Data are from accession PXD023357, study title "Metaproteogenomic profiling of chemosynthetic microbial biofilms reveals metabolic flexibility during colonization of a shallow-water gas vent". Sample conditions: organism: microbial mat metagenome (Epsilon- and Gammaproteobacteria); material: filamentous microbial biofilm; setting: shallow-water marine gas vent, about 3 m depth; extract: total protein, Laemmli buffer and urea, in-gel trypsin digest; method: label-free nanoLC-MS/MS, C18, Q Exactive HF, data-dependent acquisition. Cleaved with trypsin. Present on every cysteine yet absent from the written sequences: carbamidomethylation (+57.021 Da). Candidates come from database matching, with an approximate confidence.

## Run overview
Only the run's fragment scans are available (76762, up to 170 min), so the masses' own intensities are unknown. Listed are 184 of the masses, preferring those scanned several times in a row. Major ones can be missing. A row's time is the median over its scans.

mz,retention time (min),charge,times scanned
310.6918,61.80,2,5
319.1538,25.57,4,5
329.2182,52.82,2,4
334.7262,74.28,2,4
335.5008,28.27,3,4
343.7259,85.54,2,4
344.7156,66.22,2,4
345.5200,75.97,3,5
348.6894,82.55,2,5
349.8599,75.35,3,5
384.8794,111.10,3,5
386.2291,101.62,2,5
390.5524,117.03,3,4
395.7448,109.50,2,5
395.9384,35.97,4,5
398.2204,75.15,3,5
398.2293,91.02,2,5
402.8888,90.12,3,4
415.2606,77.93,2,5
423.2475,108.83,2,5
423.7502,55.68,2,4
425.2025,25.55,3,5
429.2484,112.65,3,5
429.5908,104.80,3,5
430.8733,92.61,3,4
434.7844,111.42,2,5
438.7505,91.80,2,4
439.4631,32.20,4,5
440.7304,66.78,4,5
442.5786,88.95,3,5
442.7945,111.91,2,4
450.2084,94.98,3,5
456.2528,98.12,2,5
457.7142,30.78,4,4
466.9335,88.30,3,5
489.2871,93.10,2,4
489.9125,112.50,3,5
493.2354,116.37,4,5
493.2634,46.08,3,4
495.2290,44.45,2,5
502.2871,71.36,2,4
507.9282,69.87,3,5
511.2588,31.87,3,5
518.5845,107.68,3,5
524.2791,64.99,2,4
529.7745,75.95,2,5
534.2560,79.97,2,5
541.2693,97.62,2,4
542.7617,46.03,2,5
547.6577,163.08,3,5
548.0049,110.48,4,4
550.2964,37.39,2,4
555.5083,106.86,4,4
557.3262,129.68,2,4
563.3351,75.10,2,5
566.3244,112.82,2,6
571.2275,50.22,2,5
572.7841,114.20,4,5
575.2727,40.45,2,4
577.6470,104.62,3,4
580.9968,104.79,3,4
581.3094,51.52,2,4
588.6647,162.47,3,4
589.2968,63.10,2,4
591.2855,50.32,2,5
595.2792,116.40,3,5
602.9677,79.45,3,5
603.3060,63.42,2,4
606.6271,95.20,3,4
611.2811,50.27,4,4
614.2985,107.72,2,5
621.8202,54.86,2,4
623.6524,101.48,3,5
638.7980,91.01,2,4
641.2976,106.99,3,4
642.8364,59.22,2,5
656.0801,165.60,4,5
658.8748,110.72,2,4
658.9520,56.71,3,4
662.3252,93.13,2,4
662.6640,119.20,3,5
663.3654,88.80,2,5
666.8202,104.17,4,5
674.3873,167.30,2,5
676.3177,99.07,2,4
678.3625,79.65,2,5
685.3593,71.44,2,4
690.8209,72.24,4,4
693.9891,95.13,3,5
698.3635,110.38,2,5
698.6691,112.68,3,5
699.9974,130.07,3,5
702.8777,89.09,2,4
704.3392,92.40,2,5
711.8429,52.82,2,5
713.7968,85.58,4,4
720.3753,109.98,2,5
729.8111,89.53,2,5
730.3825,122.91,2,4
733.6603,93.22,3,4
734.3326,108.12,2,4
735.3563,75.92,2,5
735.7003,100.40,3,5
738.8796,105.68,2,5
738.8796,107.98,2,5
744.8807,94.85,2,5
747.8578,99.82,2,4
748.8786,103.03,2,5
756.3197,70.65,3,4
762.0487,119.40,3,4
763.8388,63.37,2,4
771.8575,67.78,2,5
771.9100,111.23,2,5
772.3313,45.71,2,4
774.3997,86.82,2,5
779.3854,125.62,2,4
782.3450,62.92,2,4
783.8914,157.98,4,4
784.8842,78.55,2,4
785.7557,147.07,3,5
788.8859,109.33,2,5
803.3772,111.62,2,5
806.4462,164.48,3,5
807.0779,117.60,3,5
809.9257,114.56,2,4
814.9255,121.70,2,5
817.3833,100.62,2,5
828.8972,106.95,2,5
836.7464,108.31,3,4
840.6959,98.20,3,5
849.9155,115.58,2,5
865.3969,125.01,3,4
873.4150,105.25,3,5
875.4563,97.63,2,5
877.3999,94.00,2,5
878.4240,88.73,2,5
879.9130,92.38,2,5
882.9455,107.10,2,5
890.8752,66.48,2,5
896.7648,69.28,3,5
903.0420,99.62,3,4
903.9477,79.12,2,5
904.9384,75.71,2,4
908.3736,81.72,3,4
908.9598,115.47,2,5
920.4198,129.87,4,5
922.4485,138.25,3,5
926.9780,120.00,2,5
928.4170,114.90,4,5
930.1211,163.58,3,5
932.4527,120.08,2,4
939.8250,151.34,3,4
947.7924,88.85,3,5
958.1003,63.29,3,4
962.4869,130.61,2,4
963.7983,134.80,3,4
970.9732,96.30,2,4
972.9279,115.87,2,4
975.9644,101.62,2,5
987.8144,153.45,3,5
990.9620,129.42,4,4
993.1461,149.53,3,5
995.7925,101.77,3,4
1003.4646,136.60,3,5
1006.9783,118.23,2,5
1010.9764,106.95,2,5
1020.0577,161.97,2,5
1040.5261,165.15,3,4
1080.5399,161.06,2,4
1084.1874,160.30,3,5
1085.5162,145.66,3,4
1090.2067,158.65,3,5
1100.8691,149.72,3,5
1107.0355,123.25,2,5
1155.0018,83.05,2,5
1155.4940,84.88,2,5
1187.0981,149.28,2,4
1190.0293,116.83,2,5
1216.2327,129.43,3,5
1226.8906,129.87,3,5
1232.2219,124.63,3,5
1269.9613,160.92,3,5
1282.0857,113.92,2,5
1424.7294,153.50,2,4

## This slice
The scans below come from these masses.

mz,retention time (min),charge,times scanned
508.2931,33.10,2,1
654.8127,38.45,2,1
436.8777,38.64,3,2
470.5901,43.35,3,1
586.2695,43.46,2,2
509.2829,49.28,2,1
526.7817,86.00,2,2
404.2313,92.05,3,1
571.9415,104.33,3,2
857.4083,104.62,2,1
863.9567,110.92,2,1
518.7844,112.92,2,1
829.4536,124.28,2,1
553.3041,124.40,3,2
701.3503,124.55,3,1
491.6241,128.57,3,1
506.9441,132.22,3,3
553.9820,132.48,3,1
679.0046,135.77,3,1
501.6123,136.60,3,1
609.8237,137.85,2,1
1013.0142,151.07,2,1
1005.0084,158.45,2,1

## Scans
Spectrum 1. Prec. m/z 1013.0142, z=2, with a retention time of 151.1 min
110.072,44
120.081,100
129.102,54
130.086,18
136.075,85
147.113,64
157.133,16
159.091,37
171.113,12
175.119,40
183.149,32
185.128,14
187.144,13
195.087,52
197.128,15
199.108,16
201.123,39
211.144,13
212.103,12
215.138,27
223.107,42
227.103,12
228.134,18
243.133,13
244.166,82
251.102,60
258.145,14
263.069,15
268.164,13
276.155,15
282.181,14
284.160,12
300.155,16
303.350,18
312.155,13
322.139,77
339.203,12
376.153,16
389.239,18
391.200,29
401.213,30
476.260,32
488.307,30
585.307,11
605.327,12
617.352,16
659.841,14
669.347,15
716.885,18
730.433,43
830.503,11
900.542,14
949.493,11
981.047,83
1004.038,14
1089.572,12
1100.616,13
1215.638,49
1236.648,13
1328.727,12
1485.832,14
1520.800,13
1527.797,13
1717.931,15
Explained peaks: 147.113 y1 +K | 276.155 y2 +E | 389.239 y3 +I | 488.307 y4 +V | 617.352 y5 +E | 730.433 y6 +L | 900.542 y8 +AV | 1100.616 y10 +EA | 1215.638 y11 +D | 1328.727 y12 +L | 251.102 b2 +SY | 322.139 b3 +A | 129.102 y1-H2O | 130.086 y1-NH3 | 258.145 y2-H2O | 223.107 a2 | 300.155 AID internal | 376.153 IDM[Oxidation] internal | 136.075 imm. Y
Peptide call: SYAIDM[Oxidation]LDEAAVLEVIEK (prob. 90%)

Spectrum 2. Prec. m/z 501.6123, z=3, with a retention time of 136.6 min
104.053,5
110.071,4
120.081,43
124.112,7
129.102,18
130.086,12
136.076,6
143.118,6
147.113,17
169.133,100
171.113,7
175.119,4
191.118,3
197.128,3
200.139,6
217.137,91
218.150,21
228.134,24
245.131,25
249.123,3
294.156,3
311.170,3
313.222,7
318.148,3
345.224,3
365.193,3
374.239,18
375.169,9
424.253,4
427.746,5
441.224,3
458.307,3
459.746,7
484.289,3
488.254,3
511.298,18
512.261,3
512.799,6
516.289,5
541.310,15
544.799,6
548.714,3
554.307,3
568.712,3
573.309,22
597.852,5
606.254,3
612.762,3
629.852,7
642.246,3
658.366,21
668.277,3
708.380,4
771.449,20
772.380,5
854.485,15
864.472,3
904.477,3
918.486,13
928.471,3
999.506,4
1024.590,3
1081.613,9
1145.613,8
Explained peaks: 147.113 y1 +K | 218.150 y2 +A | 374.239 y4 +GV | 511.298 y5 +H | 658.366 y6 +F | 771.449 y7 +L | 918.486 y8 +M[Oxidation] | 459.746 y8 2+ | 516.289 y9 2+ +L | 544.799 y10 2+ +G | 1145.613 y11 +G | 573.309 y11 2+ | 629.852 y12 2+ +I | 245.131 b2 +LM | 129.102 y1-H2O | 130.086 y1-NH3 | 200.139 y2-H2O | 854.485 y8-CH4SO | 427.746 y8-CH4SO 2+ | 484.289 y9-CH4SO 2+ | 1024.590 y10-CH4SO | 512.799 y10-CH4SO 2+ | 1081.613 y11-CH4SO | 541.310 y11-CH4SO 2+ | 597.852 y12-CH4SO 2+ | 217.137 a2 | 143.118 IG-CO internal | 171.113 IG internal | 228.134 IGG internal | 294.156 HGV internal | 318.148 GLM[Oxidation] internal | 365.193 HGVA internal | 375.169 GGLM[Oxidation] internal | 441.224 FHGV internal | 104.053 imm. M | 110.071 imm. H | 120.081 imm. F
Peptide call: LMIGGLM[Oxidation]LFHGVAK (prob. 99%)

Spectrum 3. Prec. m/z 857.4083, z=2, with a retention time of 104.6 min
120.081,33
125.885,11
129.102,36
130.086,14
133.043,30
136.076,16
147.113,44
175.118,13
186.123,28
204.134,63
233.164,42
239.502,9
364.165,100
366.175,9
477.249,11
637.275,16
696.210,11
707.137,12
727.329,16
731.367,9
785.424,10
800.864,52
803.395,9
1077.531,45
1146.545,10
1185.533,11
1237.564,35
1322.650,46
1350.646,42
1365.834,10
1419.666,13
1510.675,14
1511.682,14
Explained peaks: 147.113 y1 +K | 204.134 y2 +G | 364.165 y3 +C | 477.249 y4 +L | 637.275 y5 +C | 727.329 y12 2+ | 800.864 y13 2+ +F | 785.424 b7 | 1077.531 b9 +YE | 1237.564 b10 +C | 1350.646 b11 +L | 1510.675 b12 +C | 129.102 y1-H2O | 130.086 y1-NH3 | 186.123 y2-H2O | 233.164 a2 | 1322.650 a11 | 120.081 imm. F | 133.043 imm. C(cam) | 136.076 imm. Y | 1511.682 b12 13C
Peptide call: IFGPVRDYECLCGK (prob. 99%)

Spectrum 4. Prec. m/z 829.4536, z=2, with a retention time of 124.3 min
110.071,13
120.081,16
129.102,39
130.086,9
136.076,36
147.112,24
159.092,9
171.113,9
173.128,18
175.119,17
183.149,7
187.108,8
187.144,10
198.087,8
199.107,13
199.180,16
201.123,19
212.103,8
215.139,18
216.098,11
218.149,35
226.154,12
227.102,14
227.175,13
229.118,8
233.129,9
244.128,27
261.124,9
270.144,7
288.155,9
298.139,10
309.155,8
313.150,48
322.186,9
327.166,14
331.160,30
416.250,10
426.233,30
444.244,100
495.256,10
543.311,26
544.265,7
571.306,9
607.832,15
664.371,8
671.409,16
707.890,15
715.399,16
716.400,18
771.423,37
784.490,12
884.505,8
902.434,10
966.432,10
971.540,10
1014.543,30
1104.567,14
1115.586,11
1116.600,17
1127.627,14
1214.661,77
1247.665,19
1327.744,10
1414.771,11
Explained peaks: 147.112 y1 +K | 218.149 y2 +A | 543.311 y5 +VPE | 671.409 y6 +K | 784.490 y7 +I | 1014.543 y9 +DD | 1127.627 y10 +I | 1327.744 y12 +IS | 664.371 y12 2+ | 1414.771 y13 +S | 707.890 y13 2+ | 244.128 b3 +SGV | 331.160 b4 +S | 444.244 b5 +I | 1115.586 b11 | 1214.661 b12 +V | 607.832 b12 2+ | 129.102 y1-H2O | 130.086 y1-NH3 | 201.123 y2-NH3 | 313.150 b4-H2O | 426.233 b5-H2O | 416.250 a5 | 187.108 VS internal | 199.107 PE-CO internal | 227.102 PE internal | 229.118 ID internal | 270.144 SIS-H2O internal | 288.155 SIS internal | 298.139 PEA internal
Peptide call: SGVSISIDDIKVPEAK (prob. 99%)

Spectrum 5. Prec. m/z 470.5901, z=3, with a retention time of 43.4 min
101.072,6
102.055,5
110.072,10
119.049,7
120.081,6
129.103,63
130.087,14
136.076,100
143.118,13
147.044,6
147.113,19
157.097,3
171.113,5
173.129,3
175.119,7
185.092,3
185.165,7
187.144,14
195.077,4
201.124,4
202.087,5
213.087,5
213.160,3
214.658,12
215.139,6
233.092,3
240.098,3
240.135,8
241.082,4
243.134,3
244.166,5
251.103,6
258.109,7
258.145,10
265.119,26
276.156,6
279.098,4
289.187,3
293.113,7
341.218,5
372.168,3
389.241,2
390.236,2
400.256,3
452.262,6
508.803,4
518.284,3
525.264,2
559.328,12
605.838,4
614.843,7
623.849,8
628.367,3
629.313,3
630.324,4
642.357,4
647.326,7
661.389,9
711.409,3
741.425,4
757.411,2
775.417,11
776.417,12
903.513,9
Explained peaks: 147.113 y1 +K | 276.156 y2 +E | 389.241 y3 +I | 518.284 y4 +E | 647.326 y5 +E | 775.417 y6 +K | 903.513 y7 +K | 452.262 y7 2+ | 508.803 y8 2+ +L | 559.328 y9 2+ +T | 623.849 y10 2+ +E | 293.113 b2 +YE | 129.103 y1-H2O | 130.087 y1-NH3 | 258.145 y2-H2O | 629.313 y5-H2O | 757.411 y6-H2O | 614.843 y10-H2O 2+ | 265.119 a2 | 187.144 TL-CO internal | 215.139 TL internal | 243.134 EI internal | 102.055 imm. E | 136.076 imm. Y
Peptide call: YETLKKEEIEK (prob. 99%)

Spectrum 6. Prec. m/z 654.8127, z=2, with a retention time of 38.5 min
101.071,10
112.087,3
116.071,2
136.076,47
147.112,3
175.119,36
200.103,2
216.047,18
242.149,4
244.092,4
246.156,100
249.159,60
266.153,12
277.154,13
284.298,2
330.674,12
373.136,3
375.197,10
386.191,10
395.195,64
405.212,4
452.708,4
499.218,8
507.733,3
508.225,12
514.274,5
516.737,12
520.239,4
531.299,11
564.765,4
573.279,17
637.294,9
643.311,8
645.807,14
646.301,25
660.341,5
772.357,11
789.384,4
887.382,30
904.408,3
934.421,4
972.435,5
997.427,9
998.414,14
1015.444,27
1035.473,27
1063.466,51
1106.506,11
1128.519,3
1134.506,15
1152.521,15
Explained peaks: 175.119 y1 +R | 246.156 y2 +A | 375.197 y3 +E | 531.299 y4 +R | 660.341 y5 +E | 330.674 y5 2+ | 789.384 y6 +E | 395.195 y6 2+ | 904.408 y7 +D | 452.708 y7 2+ | 516.737 y8 2+ +Q | 573.279 y9 2+ +L | 277.154 b2 +YL | 405.212 b3 +Q | 520.239 b4 +D | 934.421 b7 +EER | 1063.466 b8 +E | 1134.506 b9 +A | 514.274 y4-NH3 | 643.311 y5-NH3 | 772.357 y6-NH3 | 386.191 y6-H2O 2+ | 887.382 y7-NH3 | 1015.444 y8-NH3 | 507.733 y8-H2O 2+ | 508.225 y8-NH3 2+ | 1128.519 y9-NH3 | 564.765 y9-NH3 2+ | 249.159 a2 | 1035.473 a8 | 1106.506 a9 | 645.807 precursor-H2O 2+ | 646.301 precursor-NH3 2+ | 242.149 LQ internal | 244.092 QD internal | 373.136 QDE internal | 101.071 imm. Q | 112.087 imm. R-NH3 | 136.076 imm. Y
Peptide call: YLQDEEREAR (prob. 99%)

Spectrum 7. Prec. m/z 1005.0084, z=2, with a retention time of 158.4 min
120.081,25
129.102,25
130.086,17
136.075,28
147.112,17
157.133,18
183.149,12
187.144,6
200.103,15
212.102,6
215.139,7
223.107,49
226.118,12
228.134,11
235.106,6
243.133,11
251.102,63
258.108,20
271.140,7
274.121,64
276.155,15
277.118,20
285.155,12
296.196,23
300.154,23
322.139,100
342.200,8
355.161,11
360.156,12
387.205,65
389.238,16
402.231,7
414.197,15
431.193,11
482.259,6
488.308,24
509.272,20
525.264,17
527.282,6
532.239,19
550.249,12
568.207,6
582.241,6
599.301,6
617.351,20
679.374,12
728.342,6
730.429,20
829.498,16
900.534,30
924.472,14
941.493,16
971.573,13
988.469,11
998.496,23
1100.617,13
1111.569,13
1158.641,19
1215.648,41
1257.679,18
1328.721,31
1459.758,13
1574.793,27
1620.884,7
Compared with scan 1, the neutral mass is about 16.01 Da lighter. Recurring here: that scan's y3, y4, y5, y6, y8, y10, y11 and y12.
Explained peaks: 147.112 y1 +K | 276.155 y2 +E | 389.238 y3 +I | 488.308 y4 +V | 617.351 y5 +E | 730.429 y6 +L | 829.498 y7 +V | 900.534 y8 +A | 971.573 y9 +A | 1100.617 y10 +E | 1215.648 y11 +D | 1328.721 y12 +L | 1459.758 y13 +M | 1574.793 y14 +D | 251.102 b2 +SY | 322.139 b3 +A | 550.249 b5 +ID | 129.102 y1-H2O | 130.086 y1-NH3 | 532.239 b5-H2O | 223.107 a2 | 215.139 LE-CO internal | 235.106 YA internal | 243.133 LE internal | 300.154 AID internal | 342.200 VLE internal | 360.156 IDM internal | 431.193 AIDM internal | 136.075 imm. Y
Peptide call: SYAIDMLDEAAVLEVIEK (prob. 99%)

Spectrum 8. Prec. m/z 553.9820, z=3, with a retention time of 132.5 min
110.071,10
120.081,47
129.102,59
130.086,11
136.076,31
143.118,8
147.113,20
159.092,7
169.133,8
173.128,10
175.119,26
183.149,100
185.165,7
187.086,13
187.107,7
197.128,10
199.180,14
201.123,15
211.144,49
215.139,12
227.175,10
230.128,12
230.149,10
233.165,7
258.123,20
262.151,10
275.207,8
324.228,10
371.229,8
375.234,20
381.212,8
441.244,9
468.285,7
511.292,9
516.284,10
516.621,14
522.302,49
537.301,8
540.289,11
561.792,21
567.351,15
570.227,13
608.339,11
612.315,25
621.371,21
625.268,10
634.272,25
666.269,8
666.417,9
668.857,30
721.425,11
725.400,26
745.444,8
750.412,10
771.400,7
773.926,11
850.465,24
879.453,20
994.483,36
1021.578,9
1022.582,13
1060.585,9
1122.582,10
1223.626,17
Explained peaks: 175.119 y1 +R | 262.151 y2 +S | 375.234 y3 +L | 522.302 y4 +F | 621.371 y5 +V | 750.412 y6 +E | 879.453 y7 +E | 994.483 y8 +D | 1122.582 y9 +K | 561.792 y9 2+ | 1223.626 y10 +T | 612.315 y10 2+ | 668.857 y11 2+ +L | 725.400 y12 2+ +L | 773.926 y13 2+ +P | 516.284 y13 3+ | 211.144 b2 +IP | 324.228 b3 +L | 183.149 a2 | 173.128 LS-CO internal | 197.128 LT-H2O internal | 199.180 LL-CO internal | 201.123 LS internal | 215.139 LT internal | 227.175 LL internal | 230.149 TK internal | 120.081 imm. F | 516.621 y13 3+ 13C
Peptide call: IPLLTKDEEVFLSR (prob. 99%)

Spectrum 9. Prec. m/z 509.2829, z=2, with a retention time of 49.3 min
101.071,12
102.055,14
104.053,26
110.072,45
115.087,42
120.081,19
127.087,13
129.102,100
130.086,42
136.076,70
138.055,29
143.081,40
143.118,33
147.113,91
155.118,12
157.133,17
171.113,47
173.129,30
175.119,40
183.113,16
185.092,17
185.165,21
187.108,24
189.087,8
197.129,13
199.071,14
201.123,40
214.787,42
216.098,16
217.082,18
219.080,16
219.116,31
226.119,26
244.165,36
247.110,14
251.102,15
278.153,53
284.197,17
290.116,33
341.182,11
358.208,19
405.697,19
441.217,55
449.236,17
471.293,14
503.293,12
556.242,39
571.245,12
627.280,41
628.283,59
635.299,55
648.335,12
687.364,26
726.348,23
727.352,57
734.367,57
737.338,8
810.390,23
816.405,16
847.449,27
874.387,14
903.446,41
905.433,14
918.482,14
Explained peaks: 147.113 y1 +K | 449.236 y5 | 635.299 y7 +GE | 734.367 y8 +V | 847.449 y9 +I | 918.482 y10 +A | 171.113 b2 +VA | 284.197 b3 +I | 129.102 y1-H2O | 130.086 y1-NH3 | 187.108 y2-NH3 | 143.118 a2 | 102.055 imm. E
Peptide call: VAIVGETGSGK (prob. 95%)

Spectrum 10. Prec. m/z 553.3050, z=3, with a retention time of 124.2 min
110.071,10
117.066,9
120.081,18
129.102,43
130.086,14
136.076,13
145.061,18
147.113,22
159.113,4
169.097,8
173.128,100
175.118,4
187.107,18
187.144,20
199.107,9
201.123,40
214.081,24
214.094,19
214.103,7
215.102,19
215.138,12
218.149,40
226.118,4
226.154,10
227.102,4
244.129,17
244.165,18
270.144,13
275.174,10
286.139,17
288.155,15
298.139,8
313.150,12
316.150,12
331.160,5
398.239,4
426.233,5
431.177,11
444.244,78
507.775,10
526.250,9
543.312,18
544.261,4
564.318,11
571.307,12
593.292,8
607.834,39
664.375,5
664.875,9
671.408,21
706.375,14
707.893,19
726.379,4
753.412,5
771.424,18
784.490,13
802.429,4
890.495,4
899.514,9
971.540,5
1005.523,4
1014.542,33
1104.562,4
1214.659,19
The same neutral mass as scan 4, at another charge and at about the same time. The peaks in common include that scan's y1, y2, y5, y6, y7, y9, y12 2+ and y13 2+.
Explained peaks: 147.113 y1 +K | 218.149 y2 +A | 543.312 y5 +VPE | 671.408 y6 +K | 784.490 y7 +I | 899.514 y8 +D | 1014.542 y9 +D | 507.775 y9 2+ | 564.318 y10 2+ +I | 664.375 y12 2+ +IS | 707.893 y13 2+ +S | 145.061 b2 +SG | 244.129 b3 +V | 331.160 b4 +S | 444.244 b5 +I | 1214.659 b12 | 607.834 b12 2+ | 129.102 y1-H2O | 130.086 y1-NH3 | 201.123 y2-NH3 | 226.118 b3-H2O | 313.150 b4-H2O | 426.233 b5-H2O | 117.066 a2 | 159.113 VS-CO internal | 169.097 VS-H2O internal | 187.107 VS internal | 199.107 PE-CO internal | 227.102 PE internal | 270.144 SIS-H2O internal | 288.155 SIS internal | 298.139 PEA internal | 316.150 SID internal | 431.177 SIDD internal
Peptide call: SGVSISIDDIKVPEAK (prob. 99%)

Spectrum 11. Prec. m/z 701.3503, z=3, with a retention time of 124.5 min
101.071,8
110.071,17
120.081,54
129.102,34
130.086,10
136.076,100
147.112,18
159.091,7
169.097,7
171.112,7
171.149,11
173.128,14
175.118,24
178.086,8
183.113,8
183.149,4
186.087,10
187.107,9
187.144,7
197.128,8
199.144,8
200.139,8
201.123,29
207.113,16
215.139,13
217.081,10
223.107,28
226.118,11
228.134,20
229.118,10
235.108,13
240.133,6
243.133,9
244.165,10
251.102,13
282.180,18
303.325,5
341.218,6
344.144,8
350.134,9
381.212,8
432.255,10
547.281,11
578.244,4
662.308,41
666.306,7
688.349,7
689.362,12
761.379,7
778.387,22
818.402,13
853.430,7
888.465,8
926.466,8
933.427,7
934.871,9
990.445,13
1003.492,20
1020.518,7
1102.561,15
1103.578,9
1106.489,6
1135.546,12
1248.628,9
Explained peaks: nothing assigned
Peptide call: no peptide assigned

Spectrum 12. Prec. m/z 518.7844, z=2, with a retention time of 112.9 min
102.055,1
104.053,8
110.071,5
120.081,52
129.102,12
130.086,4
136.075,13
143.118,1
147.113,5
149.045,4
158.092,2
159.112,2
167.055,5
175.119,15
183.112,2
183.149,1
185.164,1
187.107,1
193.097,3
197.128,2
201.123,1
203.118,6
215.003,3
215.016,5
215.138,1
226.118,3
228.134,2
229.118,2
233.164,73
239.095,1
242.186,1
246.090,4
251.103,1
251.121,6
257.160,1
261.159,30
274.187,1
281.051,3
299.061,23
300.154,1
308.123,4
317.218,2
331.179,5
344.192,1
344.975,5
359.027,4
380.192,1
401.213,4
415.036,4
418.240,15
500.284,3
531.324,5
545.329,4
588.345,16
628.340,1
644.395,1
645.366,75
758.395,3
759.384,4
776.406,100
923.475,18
Explained peaks: 175.119 y1 +R | 274.187 y2 +V | 418.240 y4 +GS | 531.324 y5 +I | 588.345 y6 +G | 645.366 y7 +G | 776.406 y8 +M | 923.475 y9 +F | 261.159 b2 +LF | 158.092 y1-NH3 | 257.160 y2-NH3 | 344.192 y3-NH3 | 401.213 y4-NH3 | 628.340 y7-NH3 | 758.395 y8-H2O | 759.384 y8-NH3 | 380.192 y8-NH3 2+ | 233.164 a2 | 159.112 SV-CO internal | 187.107 SV internal | 228.134 GGI internal | 246.090 MGG internal | 104.053 imm. M | 120.081 imm. F
Peptide call: LFMGGIGSVR (prob. 99%)

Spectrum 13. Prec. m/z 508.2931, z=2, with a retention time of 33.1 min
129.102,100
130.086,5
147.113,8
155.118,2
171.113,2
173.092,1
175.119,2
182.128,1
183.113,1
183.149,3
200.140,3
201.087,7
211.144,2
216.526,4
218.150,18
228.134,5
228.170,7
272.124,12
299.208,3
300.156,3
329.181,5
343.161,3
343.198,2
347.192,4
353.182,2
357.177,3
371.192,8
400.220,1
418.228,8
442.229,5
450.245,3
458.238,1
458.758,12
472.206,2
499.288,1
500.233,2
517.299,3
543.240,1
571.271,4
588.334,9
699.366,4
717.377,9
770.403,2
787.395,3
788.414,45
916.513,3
Explained peaks: 147.113 y1 +K | 218.150 y2 +A | 347.192 y3 +E | 418.228 y4 +A | 517.299 y5 +V | 588.334 y6 +A | 717.377 y7 +E | 788.414 y8 +A | 916.513 y9 +K | 458.758 y9 2+ | 228.170 b2 +VK | 299.208 b3 +A | 499.288 b5 +EA | 129.102 y1-H2O | 130.086 y1-NH3 | 200.140 y2-H2O | 329.181 y3-H2O | 400.220 y4-H2O | 699.366 y7-H2O | 770.403 y8-H2O | 450.245 y9-NH3 2+ | 211.144 b2-NH3 | 171.113 AV internal | 173.092 AE-CO internal | 201.087 AE internal | 272.124 AEA internal | 300.156 EAV internal | 371.192 AEAV internal
Peptide call: VKAEAVAEAK (prob. 99%)

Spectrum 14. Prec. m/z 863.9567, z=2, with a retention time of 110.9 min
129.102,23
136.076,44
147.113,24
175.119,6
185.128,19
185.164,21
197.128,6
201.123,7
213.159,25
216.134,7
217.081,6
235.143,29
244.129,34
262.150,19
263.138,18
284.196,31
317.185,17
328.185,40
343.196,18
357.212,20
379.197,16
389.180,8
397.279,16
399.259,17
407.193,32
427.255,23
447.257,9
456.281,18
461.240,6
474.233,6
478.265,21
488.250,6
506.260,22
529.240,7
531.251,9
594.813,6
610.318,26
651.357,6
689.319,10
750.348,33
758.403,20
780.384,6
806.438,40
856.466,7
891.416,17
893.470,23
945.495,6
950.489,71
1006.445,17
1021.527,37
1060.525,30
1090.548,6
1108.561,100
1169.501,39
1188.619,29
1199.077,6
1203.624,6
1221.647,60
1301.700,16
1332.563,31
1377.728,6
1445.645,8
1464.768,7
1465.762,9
Explained peaks: 147.113 y1 +K | 447.257 y4 +NSV | 610.318 y5 +Y | 806.438 y7 +PV | 893.470 y8 +S | 950.489 y9 +G | 1021.527 y10 +A | 1108.561 y11 +S | 1221.647 y12 +L | 1377.728 y14 +GV | 1464.768 y15 +S | 263.138 b2 +VY | 407.193 b4 +SG | 506.260 b5 +V | 129.102 y1-H2O | 1090.548 y11-H2O | 1203.624 y12-H2O | 389.180 b4-H2O | 488.250 b5-H2O | 235.143 a2 | 379.197 a4 | 478.265 a5 | 185.164 VL-CO internal | 197.128 PV internal | 201.123 LS internal | 213.159 VL internal | 244.129 SGV internal | 357.212 SGVL internal | 474.233 PVYN internal | 136.076 imm. Y | 1465.762 y15 13C
Peptide call: VYSGVLSAGSPVYNSVK (prob. 99%)

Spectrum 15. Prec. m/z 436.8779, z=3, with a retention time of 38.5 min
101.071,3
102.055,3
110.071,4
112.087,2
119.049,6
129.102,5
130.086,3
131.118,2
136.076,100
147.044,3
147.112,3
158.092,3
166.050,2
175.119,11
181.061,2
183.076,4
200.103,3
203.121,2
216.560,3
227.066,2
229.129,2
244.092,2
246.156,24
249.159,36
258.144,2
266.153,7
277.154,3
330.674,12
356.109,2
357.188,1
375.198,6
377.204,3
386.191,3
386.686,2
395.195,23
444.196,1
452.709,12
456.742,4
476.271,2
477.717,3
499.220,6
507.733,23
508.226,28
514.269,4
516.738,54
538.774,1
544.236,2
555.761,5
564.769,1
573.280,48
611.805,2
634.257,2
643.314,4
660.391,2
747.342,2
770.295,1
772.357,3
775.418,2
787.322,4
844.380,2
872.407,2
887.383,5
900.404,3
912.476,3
Same neutral mass as scan 6, in a different charge state and at about the same time. Shared peaks include that scan's y1, y2, y3, y5 2+, y6 2+, y7 2+, y8 2+ and y9 2+.
Explained peaks: 175.119 y1 +R | 246.156 y2 +A | 375.198 y3 +E | 266.153 y4 2+ +R | 330.674 y5 2+ +E | 395.195 y6 2+ +E | 452.709 y7 2+ +D | 516.738 y8 2+ +Q | 573.280 y9 2+ +L | 277.154 b2 +YL | 158.092 y1-NH3 | 229.129 y2-NH3 | 357.188 y3-H2O | 514.269 y4-NH3 | 643.314 y5-NH3 | 772.357 y6-NH3 | 386.191 y6-H2O 2+ | 386.686 y6-NH3 2+ | 887.383 y7-NH3 | 444.196 y7-NH3 2+ | 507.733 y8-H2O 2+ | 508.226 y8-NH3 2+ | 564.769 y9-NH3 2+ | 249.159 a2 | 244.092 QD internal | 544.236 EERE internal | 101.071 imm. Q | 102.055 imm. E | 112.087 imm. R-NH3 | 136.076 imm. Y
Peptide call: YLQDEEREAR (prob. 99%)

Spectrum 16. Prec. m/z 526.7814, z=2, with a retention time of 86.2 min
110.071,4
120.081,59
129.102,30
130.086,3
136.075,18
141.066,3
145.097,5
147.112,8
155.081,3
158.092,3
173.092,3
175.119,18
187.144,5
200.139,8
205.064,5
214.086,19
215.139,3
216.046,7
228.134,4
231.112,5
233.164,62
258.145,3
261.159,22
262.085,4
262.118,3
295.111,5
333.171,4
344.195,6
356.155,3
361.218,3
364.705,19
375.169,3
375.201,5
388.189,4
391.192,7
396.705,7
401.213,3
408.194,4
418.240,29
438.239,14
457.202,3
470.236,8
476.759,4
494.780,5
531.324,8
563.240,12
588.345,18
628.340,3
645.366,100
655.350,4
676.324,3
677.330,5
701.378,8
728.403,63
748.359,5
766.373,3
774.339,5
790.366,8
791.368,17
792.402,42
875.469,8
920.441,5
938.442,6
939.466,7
Compared with scan 12, the neutral mass is about 15.99 Da heavier. The peaks in common include that scan's b2, y1, y4, y5, y6 and y7. Shifted by that mass: scan 12's y8 to 792.402, y9 to 939.466.
Explained peaks: 175.119 y1 +R | 361.218 y3 +SV | 418.240 y4 +G | 531.324 y5 +I | 588.345 y6 +G | 645.366 y7 +G | 792.402 y8 +M[Oxidation] | 396.705 y8 2+ | 939.466 y9 +F | 470.236 y9 2+ | 261.159 b2 +LF | 408.194 b3 +M[Oxidation] | 158.092 y1-NH3 | 344.195 y3-NH3 | 401.213 y4-NH3 | 628.340 y7-NH3 | 728.403 y8-CH4SO | 364.705 y8-CH4SO 2+ | 388.189 y8-NH3 2+ | 875.469 y9-CH4SO | 438.239 y9-CH4SO 2+ | 233.164 a2 | 494.780 precursor-CH4SO 2+ | 205.064 M[Oxidation]G internal | 228.134 GGI internal | 258.145 IGS internal | 262.085 M[Oxidation]GG internal | 295.111 FM[Oxidation] internal | 375.169 M[Oxidation]GGI internal | 120.081 imm. F
Peptide call: LFM[Oxidation]GGIGSVR (prob. 99%)

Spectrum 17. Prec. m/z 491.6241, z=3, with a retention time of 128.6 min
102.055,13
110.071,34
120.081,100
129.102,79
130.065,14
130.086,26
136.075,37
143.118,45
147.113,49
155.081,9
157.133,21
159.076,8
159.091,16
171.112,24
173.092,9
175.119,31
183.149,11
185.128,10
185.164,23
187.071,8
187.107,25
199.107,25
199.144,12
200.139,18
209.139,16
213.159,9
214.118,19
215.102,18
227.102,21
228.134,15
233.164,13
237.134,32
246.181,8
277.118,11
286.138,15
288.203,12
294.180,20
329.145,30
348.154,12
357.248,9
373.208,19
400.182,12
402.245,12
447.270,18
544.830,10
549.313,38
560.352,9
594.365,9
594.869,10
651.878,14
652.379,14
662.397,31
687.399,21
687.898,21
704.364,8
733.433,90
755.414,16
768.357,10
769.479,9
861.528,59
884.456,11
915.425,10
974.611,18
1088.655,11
Explained peaks: 402.245 y3 +VNR[Methyl] | 549.313 y4 +F | 662.397 y5 +I | 733.433 y6 +A | 974.611 y8 +VK[Methyl] | 1088.655 y9 +N | 544.830 y9 2+ | 594.365 y10 2+ +V | 651.878 y11 2+ +D | 687.399 y12 2+ +A | 171.112 b2 +VA | 286.138 b3 +D | 143.118 a2 | 329.145 DVN internal | 400.182 ADVN internal | 120.081 imm. F | 594.869 y10 2+ 13C | 652.379 y11 2+ 13C | 687.898 y12 2+ 13C
Peptide call: VADVNVK[Methyl]AIFVNR[Methyl] (prob. 35%)

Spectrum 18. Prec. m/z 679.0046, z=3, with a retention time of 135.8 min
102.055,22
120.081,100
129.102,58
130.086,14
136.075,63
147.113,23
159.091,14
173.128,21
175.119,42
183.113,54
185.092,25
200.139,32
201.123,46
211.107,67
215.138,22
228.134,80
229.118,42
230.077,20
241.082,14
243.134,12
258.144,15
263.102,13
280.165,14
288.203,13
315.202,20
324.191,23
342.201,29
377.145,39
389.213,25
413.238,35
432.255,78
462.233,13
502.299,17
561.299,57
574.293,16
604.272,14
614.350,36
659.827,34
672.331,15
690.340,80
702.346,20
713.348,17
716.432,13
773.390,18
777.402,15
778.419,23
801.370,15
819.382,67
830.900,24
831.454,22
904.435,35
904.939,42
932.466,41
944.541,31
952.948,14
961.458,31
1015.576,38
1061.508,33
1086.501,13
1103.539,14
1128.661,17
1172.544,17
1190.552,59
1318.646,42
Explained peaks: nothing assigned
Peptide call: unknown

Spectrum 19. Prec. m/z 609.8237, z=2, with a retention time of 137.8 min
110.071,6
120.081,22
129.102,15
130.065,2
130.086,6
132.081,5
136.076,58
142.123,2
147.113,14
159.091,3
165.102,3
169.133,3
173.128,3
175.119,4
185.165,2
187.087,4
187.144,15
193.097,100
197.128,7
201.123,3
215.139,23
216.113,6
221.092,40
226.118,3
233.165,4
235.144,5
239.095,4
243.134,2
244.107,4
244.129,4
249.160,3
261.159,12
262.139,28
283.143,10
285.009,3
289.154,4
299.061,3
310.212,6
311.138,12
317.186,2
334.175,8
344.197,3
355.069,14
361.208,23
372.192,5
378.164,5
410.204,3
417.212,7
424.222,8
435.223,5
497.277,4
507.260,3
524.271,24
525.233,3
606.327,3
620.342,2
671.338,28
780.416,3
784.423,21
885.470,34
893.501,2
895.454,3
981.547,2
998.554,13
Explained peaks: 147.113 y1 +K | 262.139 y2 +D | 361.208 y3 +V | 524.271 y4 +Y | 671.338 y5 +F | 784.423 y6 +I | 885.470 y7 +T | 998.554 y8 +L | 221.092 b2 +GY | 334.175 b3 +L | 435.223 b4 +T | 129.102 y1-H2O | 130.086 y1-NH3 | 244.129 y2-H2O | 417.212 b4-H2O | 193.097 a2 | 187.144 LT-CO internal | 197.128 LT-H2O internal | 215.139 LT internal | 233.165 IF-CO internal | 261.159 IF internal | 283.143 FY-CO internal | 311.138 FY internal | 378.164 YVD internal | 410.204 FYV internal | 424.222 IFY internal | 525.233 FYVD internal | 120.081 imm. F | 136.076 imm. Y
Peptide call: GYLTIFYVDK (prob. 99%)

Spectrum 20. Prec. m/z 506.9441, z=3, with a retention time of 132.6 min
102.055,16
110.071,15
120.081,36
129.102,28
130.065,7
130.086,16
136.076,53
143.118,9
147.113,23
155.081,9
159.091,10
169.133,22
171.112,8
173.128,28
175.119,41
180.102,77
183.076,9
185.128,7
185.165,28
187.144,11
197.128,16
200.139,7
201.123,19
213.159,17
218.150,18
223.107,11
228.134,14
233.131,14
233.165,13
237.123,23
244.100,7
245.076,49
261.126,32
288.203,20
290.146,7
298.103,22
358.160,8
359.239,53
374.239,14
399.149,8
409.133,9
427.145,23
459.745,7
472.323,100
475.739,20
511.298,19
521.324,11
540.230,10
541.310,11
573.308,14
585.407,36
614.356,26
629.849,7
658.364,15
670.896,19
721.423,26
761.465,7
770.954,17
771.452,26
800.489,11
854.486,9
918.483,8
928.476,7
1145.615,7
Compared with scan 2, this peptide measures about 16.00 Da heavier. Recurring here: that scan's y5, y6, y7, y8, y8 2+, y11, y11 2+ and y12 2+. Moved by the same mass: scan 2's b2 to 261.126.
Explained peaks: 147.113 y1 +K | 218.150 y2 +A | 374.239 y4 +GV | 511.298 y5 +H | 658.364 y6 +F | 771.452 y7 +L | 918.483 y8 +M[Oxidation] | 459.745 y8 2+ | 1145.615 y11 +GGL | 573.308 y11 2+ | 629.849 y12 2+ +I | 261.126 b2 +LM[Oxidation] | 129.102 y1-H2O | 130.086 y1-NH3 | 200.139 y2-H2O | 201.123 y2-NH3 | 854.486 y8-CH4SO | 541.310 y11-CH4SO 2+ | 197.128 b2-CH4SO | 233.131 a2 | 228.134 IGG internal | 110.071 imm. H | 120.081 imm. F
Peptide call: LM[Oxidation]IGGLM[Oxidation]LFHGVAK (prob. 99%)

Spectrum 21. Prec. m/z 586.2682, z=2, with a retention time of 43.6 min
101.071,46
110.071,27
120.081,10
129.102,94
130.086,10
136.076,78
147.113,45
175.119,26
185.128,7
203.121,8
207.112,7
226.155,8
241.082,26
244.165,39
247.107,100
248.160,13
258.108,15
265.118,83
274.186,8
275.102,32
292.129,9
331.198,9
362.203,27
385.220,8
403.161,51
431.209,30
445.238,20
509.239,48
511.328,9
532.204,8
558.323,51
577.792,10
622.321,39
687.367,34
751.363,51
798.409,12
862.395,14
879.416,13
Explained peaks: 147.113 y1 +K | 248.160 y2 +T | 362.203 y3 +N | 509.239 y4 +M[Oxidation] | 622.321 y5 +L | 751.363 y6 +E | 879.416 y7 +Q | 129.102 y1-H2O | 130.086 y1-NH3 | 445.238 y4-CH4SO | 558.323 y5-CH4SO | 687.367 y6-CH4SO | 862.395 y7-NH3 | 431.209 y7-H2O 2+ | 275.102 b2-H2O | 403.161 b3-H2O | 532.204 b4-H2O | 265.118 a2 | 258.108 QE internal | 292.129 YQ internal | 101.071 imm. Q | 136.076 imm. Y
Peptide call: EYQELM[Oxidation]NTK (prob. 99%)

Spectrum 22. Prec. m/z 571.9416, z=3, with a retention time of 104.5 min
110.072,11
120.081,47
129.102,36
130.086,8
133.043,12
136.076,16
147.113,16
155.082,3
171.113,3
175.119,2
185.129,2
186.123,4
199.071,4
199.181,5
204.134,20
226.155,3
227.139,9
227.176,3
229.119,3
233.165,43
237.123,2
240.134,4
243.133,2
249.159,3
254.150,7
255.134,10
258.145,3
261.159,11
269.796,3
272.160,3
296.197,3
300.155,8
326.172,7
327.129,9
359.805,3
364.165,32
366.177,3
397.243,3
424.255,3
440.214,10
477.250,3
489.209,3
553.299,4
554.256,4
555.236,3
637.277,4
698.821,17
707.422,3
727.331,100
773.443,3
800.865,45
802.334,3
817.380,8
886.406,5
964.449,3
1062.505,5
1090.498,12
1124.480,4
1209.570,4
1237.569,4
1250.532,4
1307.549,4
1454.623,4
The same neutral mass as scan 3, at another charge and at about the same time. Recurring here: that scan's b10, y1, y2, y3, y4, y5, y12 2+ and y13 2+.
Explained peaks: 147.113 y1 +K | 204.134 y2 +G | 364.165 y3 +C | 477.250 y4 +L | 637.277 y5 +C | 698.821 y11 2+ | 727.331 y12 2+ +G | 800.865 y13 2+ +F | 261.159 b2 +IF | 1237.569 b10 | 129.102 y1-H2O | 130.086 y1-NH3 | 186.123 y2-H2O | 233.165 a2 | 1209.570 a10 | 155.082 GP internal | 254.150 GPV internal | 120.081 imm. F | 133.043 imm. C(cam) | 136.076 imm. Y
Peptide call: IFGPVRDYECLCGK (prob. 99%)

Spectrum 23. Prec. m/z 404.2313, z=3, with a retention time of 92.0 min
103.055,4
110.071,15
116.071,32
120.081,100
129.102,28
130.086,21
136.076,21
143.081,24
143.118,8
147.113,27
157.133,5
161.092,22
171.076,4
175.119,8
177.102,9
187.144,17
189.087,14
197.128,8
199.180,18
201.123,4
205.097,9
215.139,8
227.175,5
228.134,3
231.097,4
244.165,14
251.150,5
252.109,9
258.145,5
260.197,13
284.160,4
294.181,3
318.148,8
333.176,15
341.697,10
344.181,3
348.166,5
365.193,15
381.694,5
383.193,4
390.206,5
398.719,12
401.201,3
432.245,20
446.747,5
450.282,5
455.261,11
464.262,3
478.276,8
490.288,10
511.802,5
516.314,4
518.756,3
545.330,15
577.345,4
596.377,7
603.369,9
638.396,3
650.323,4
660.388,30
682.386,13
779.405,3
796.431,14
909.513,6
Explained peaks: nothing assigned
Peptide call: no peptide assigned

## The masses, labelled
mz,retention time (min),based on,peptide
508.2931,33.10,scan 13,VKAEAVAEAK
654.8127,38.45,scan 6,YLQDEEREAR
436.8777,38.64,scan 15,YLQDEEREAR
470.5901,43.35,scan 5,YETLKKEEIEK
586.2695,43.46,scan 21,EYQELM[Oxidation]NTK
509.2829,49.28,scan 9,VAIVGETGSGK
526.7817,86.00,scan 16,LFM[Oxidation]GGIGSVR
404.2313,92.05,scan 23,unknown
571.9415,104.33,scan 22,IFGPVRDYECLCGK
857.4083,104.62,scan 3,IFGPVRDYECLCGK
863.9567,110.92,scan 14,VYSGVLSAGSPVYNSVK
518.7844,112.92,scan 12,LFMGGIGSVR
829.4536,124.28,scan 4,SGVSISIDDIKVPEAK
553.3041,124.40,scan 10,SGVSISIDDIKVPEAK
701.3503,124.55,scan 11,unknown
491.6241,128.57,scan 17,VADVNVK[Methyl]AIFVNR[Methyl] (only a guess)
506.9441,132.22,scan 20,LM[Oxidation]IGGLM[Oxidation]LFHGVAK
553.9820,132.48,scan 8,IPLLTKDEEVFLSR
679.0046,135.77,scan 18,unknown
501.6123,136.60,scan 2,LMIGGLM[Oxidation]LFHGVAK
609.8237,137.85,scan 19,GYLTIFYVDK
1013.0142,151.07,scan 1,SYAIDM[Oxidation]LDEAAVLEVIEK
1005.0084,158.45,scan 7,SYAIDMLDEAAVLEVIEK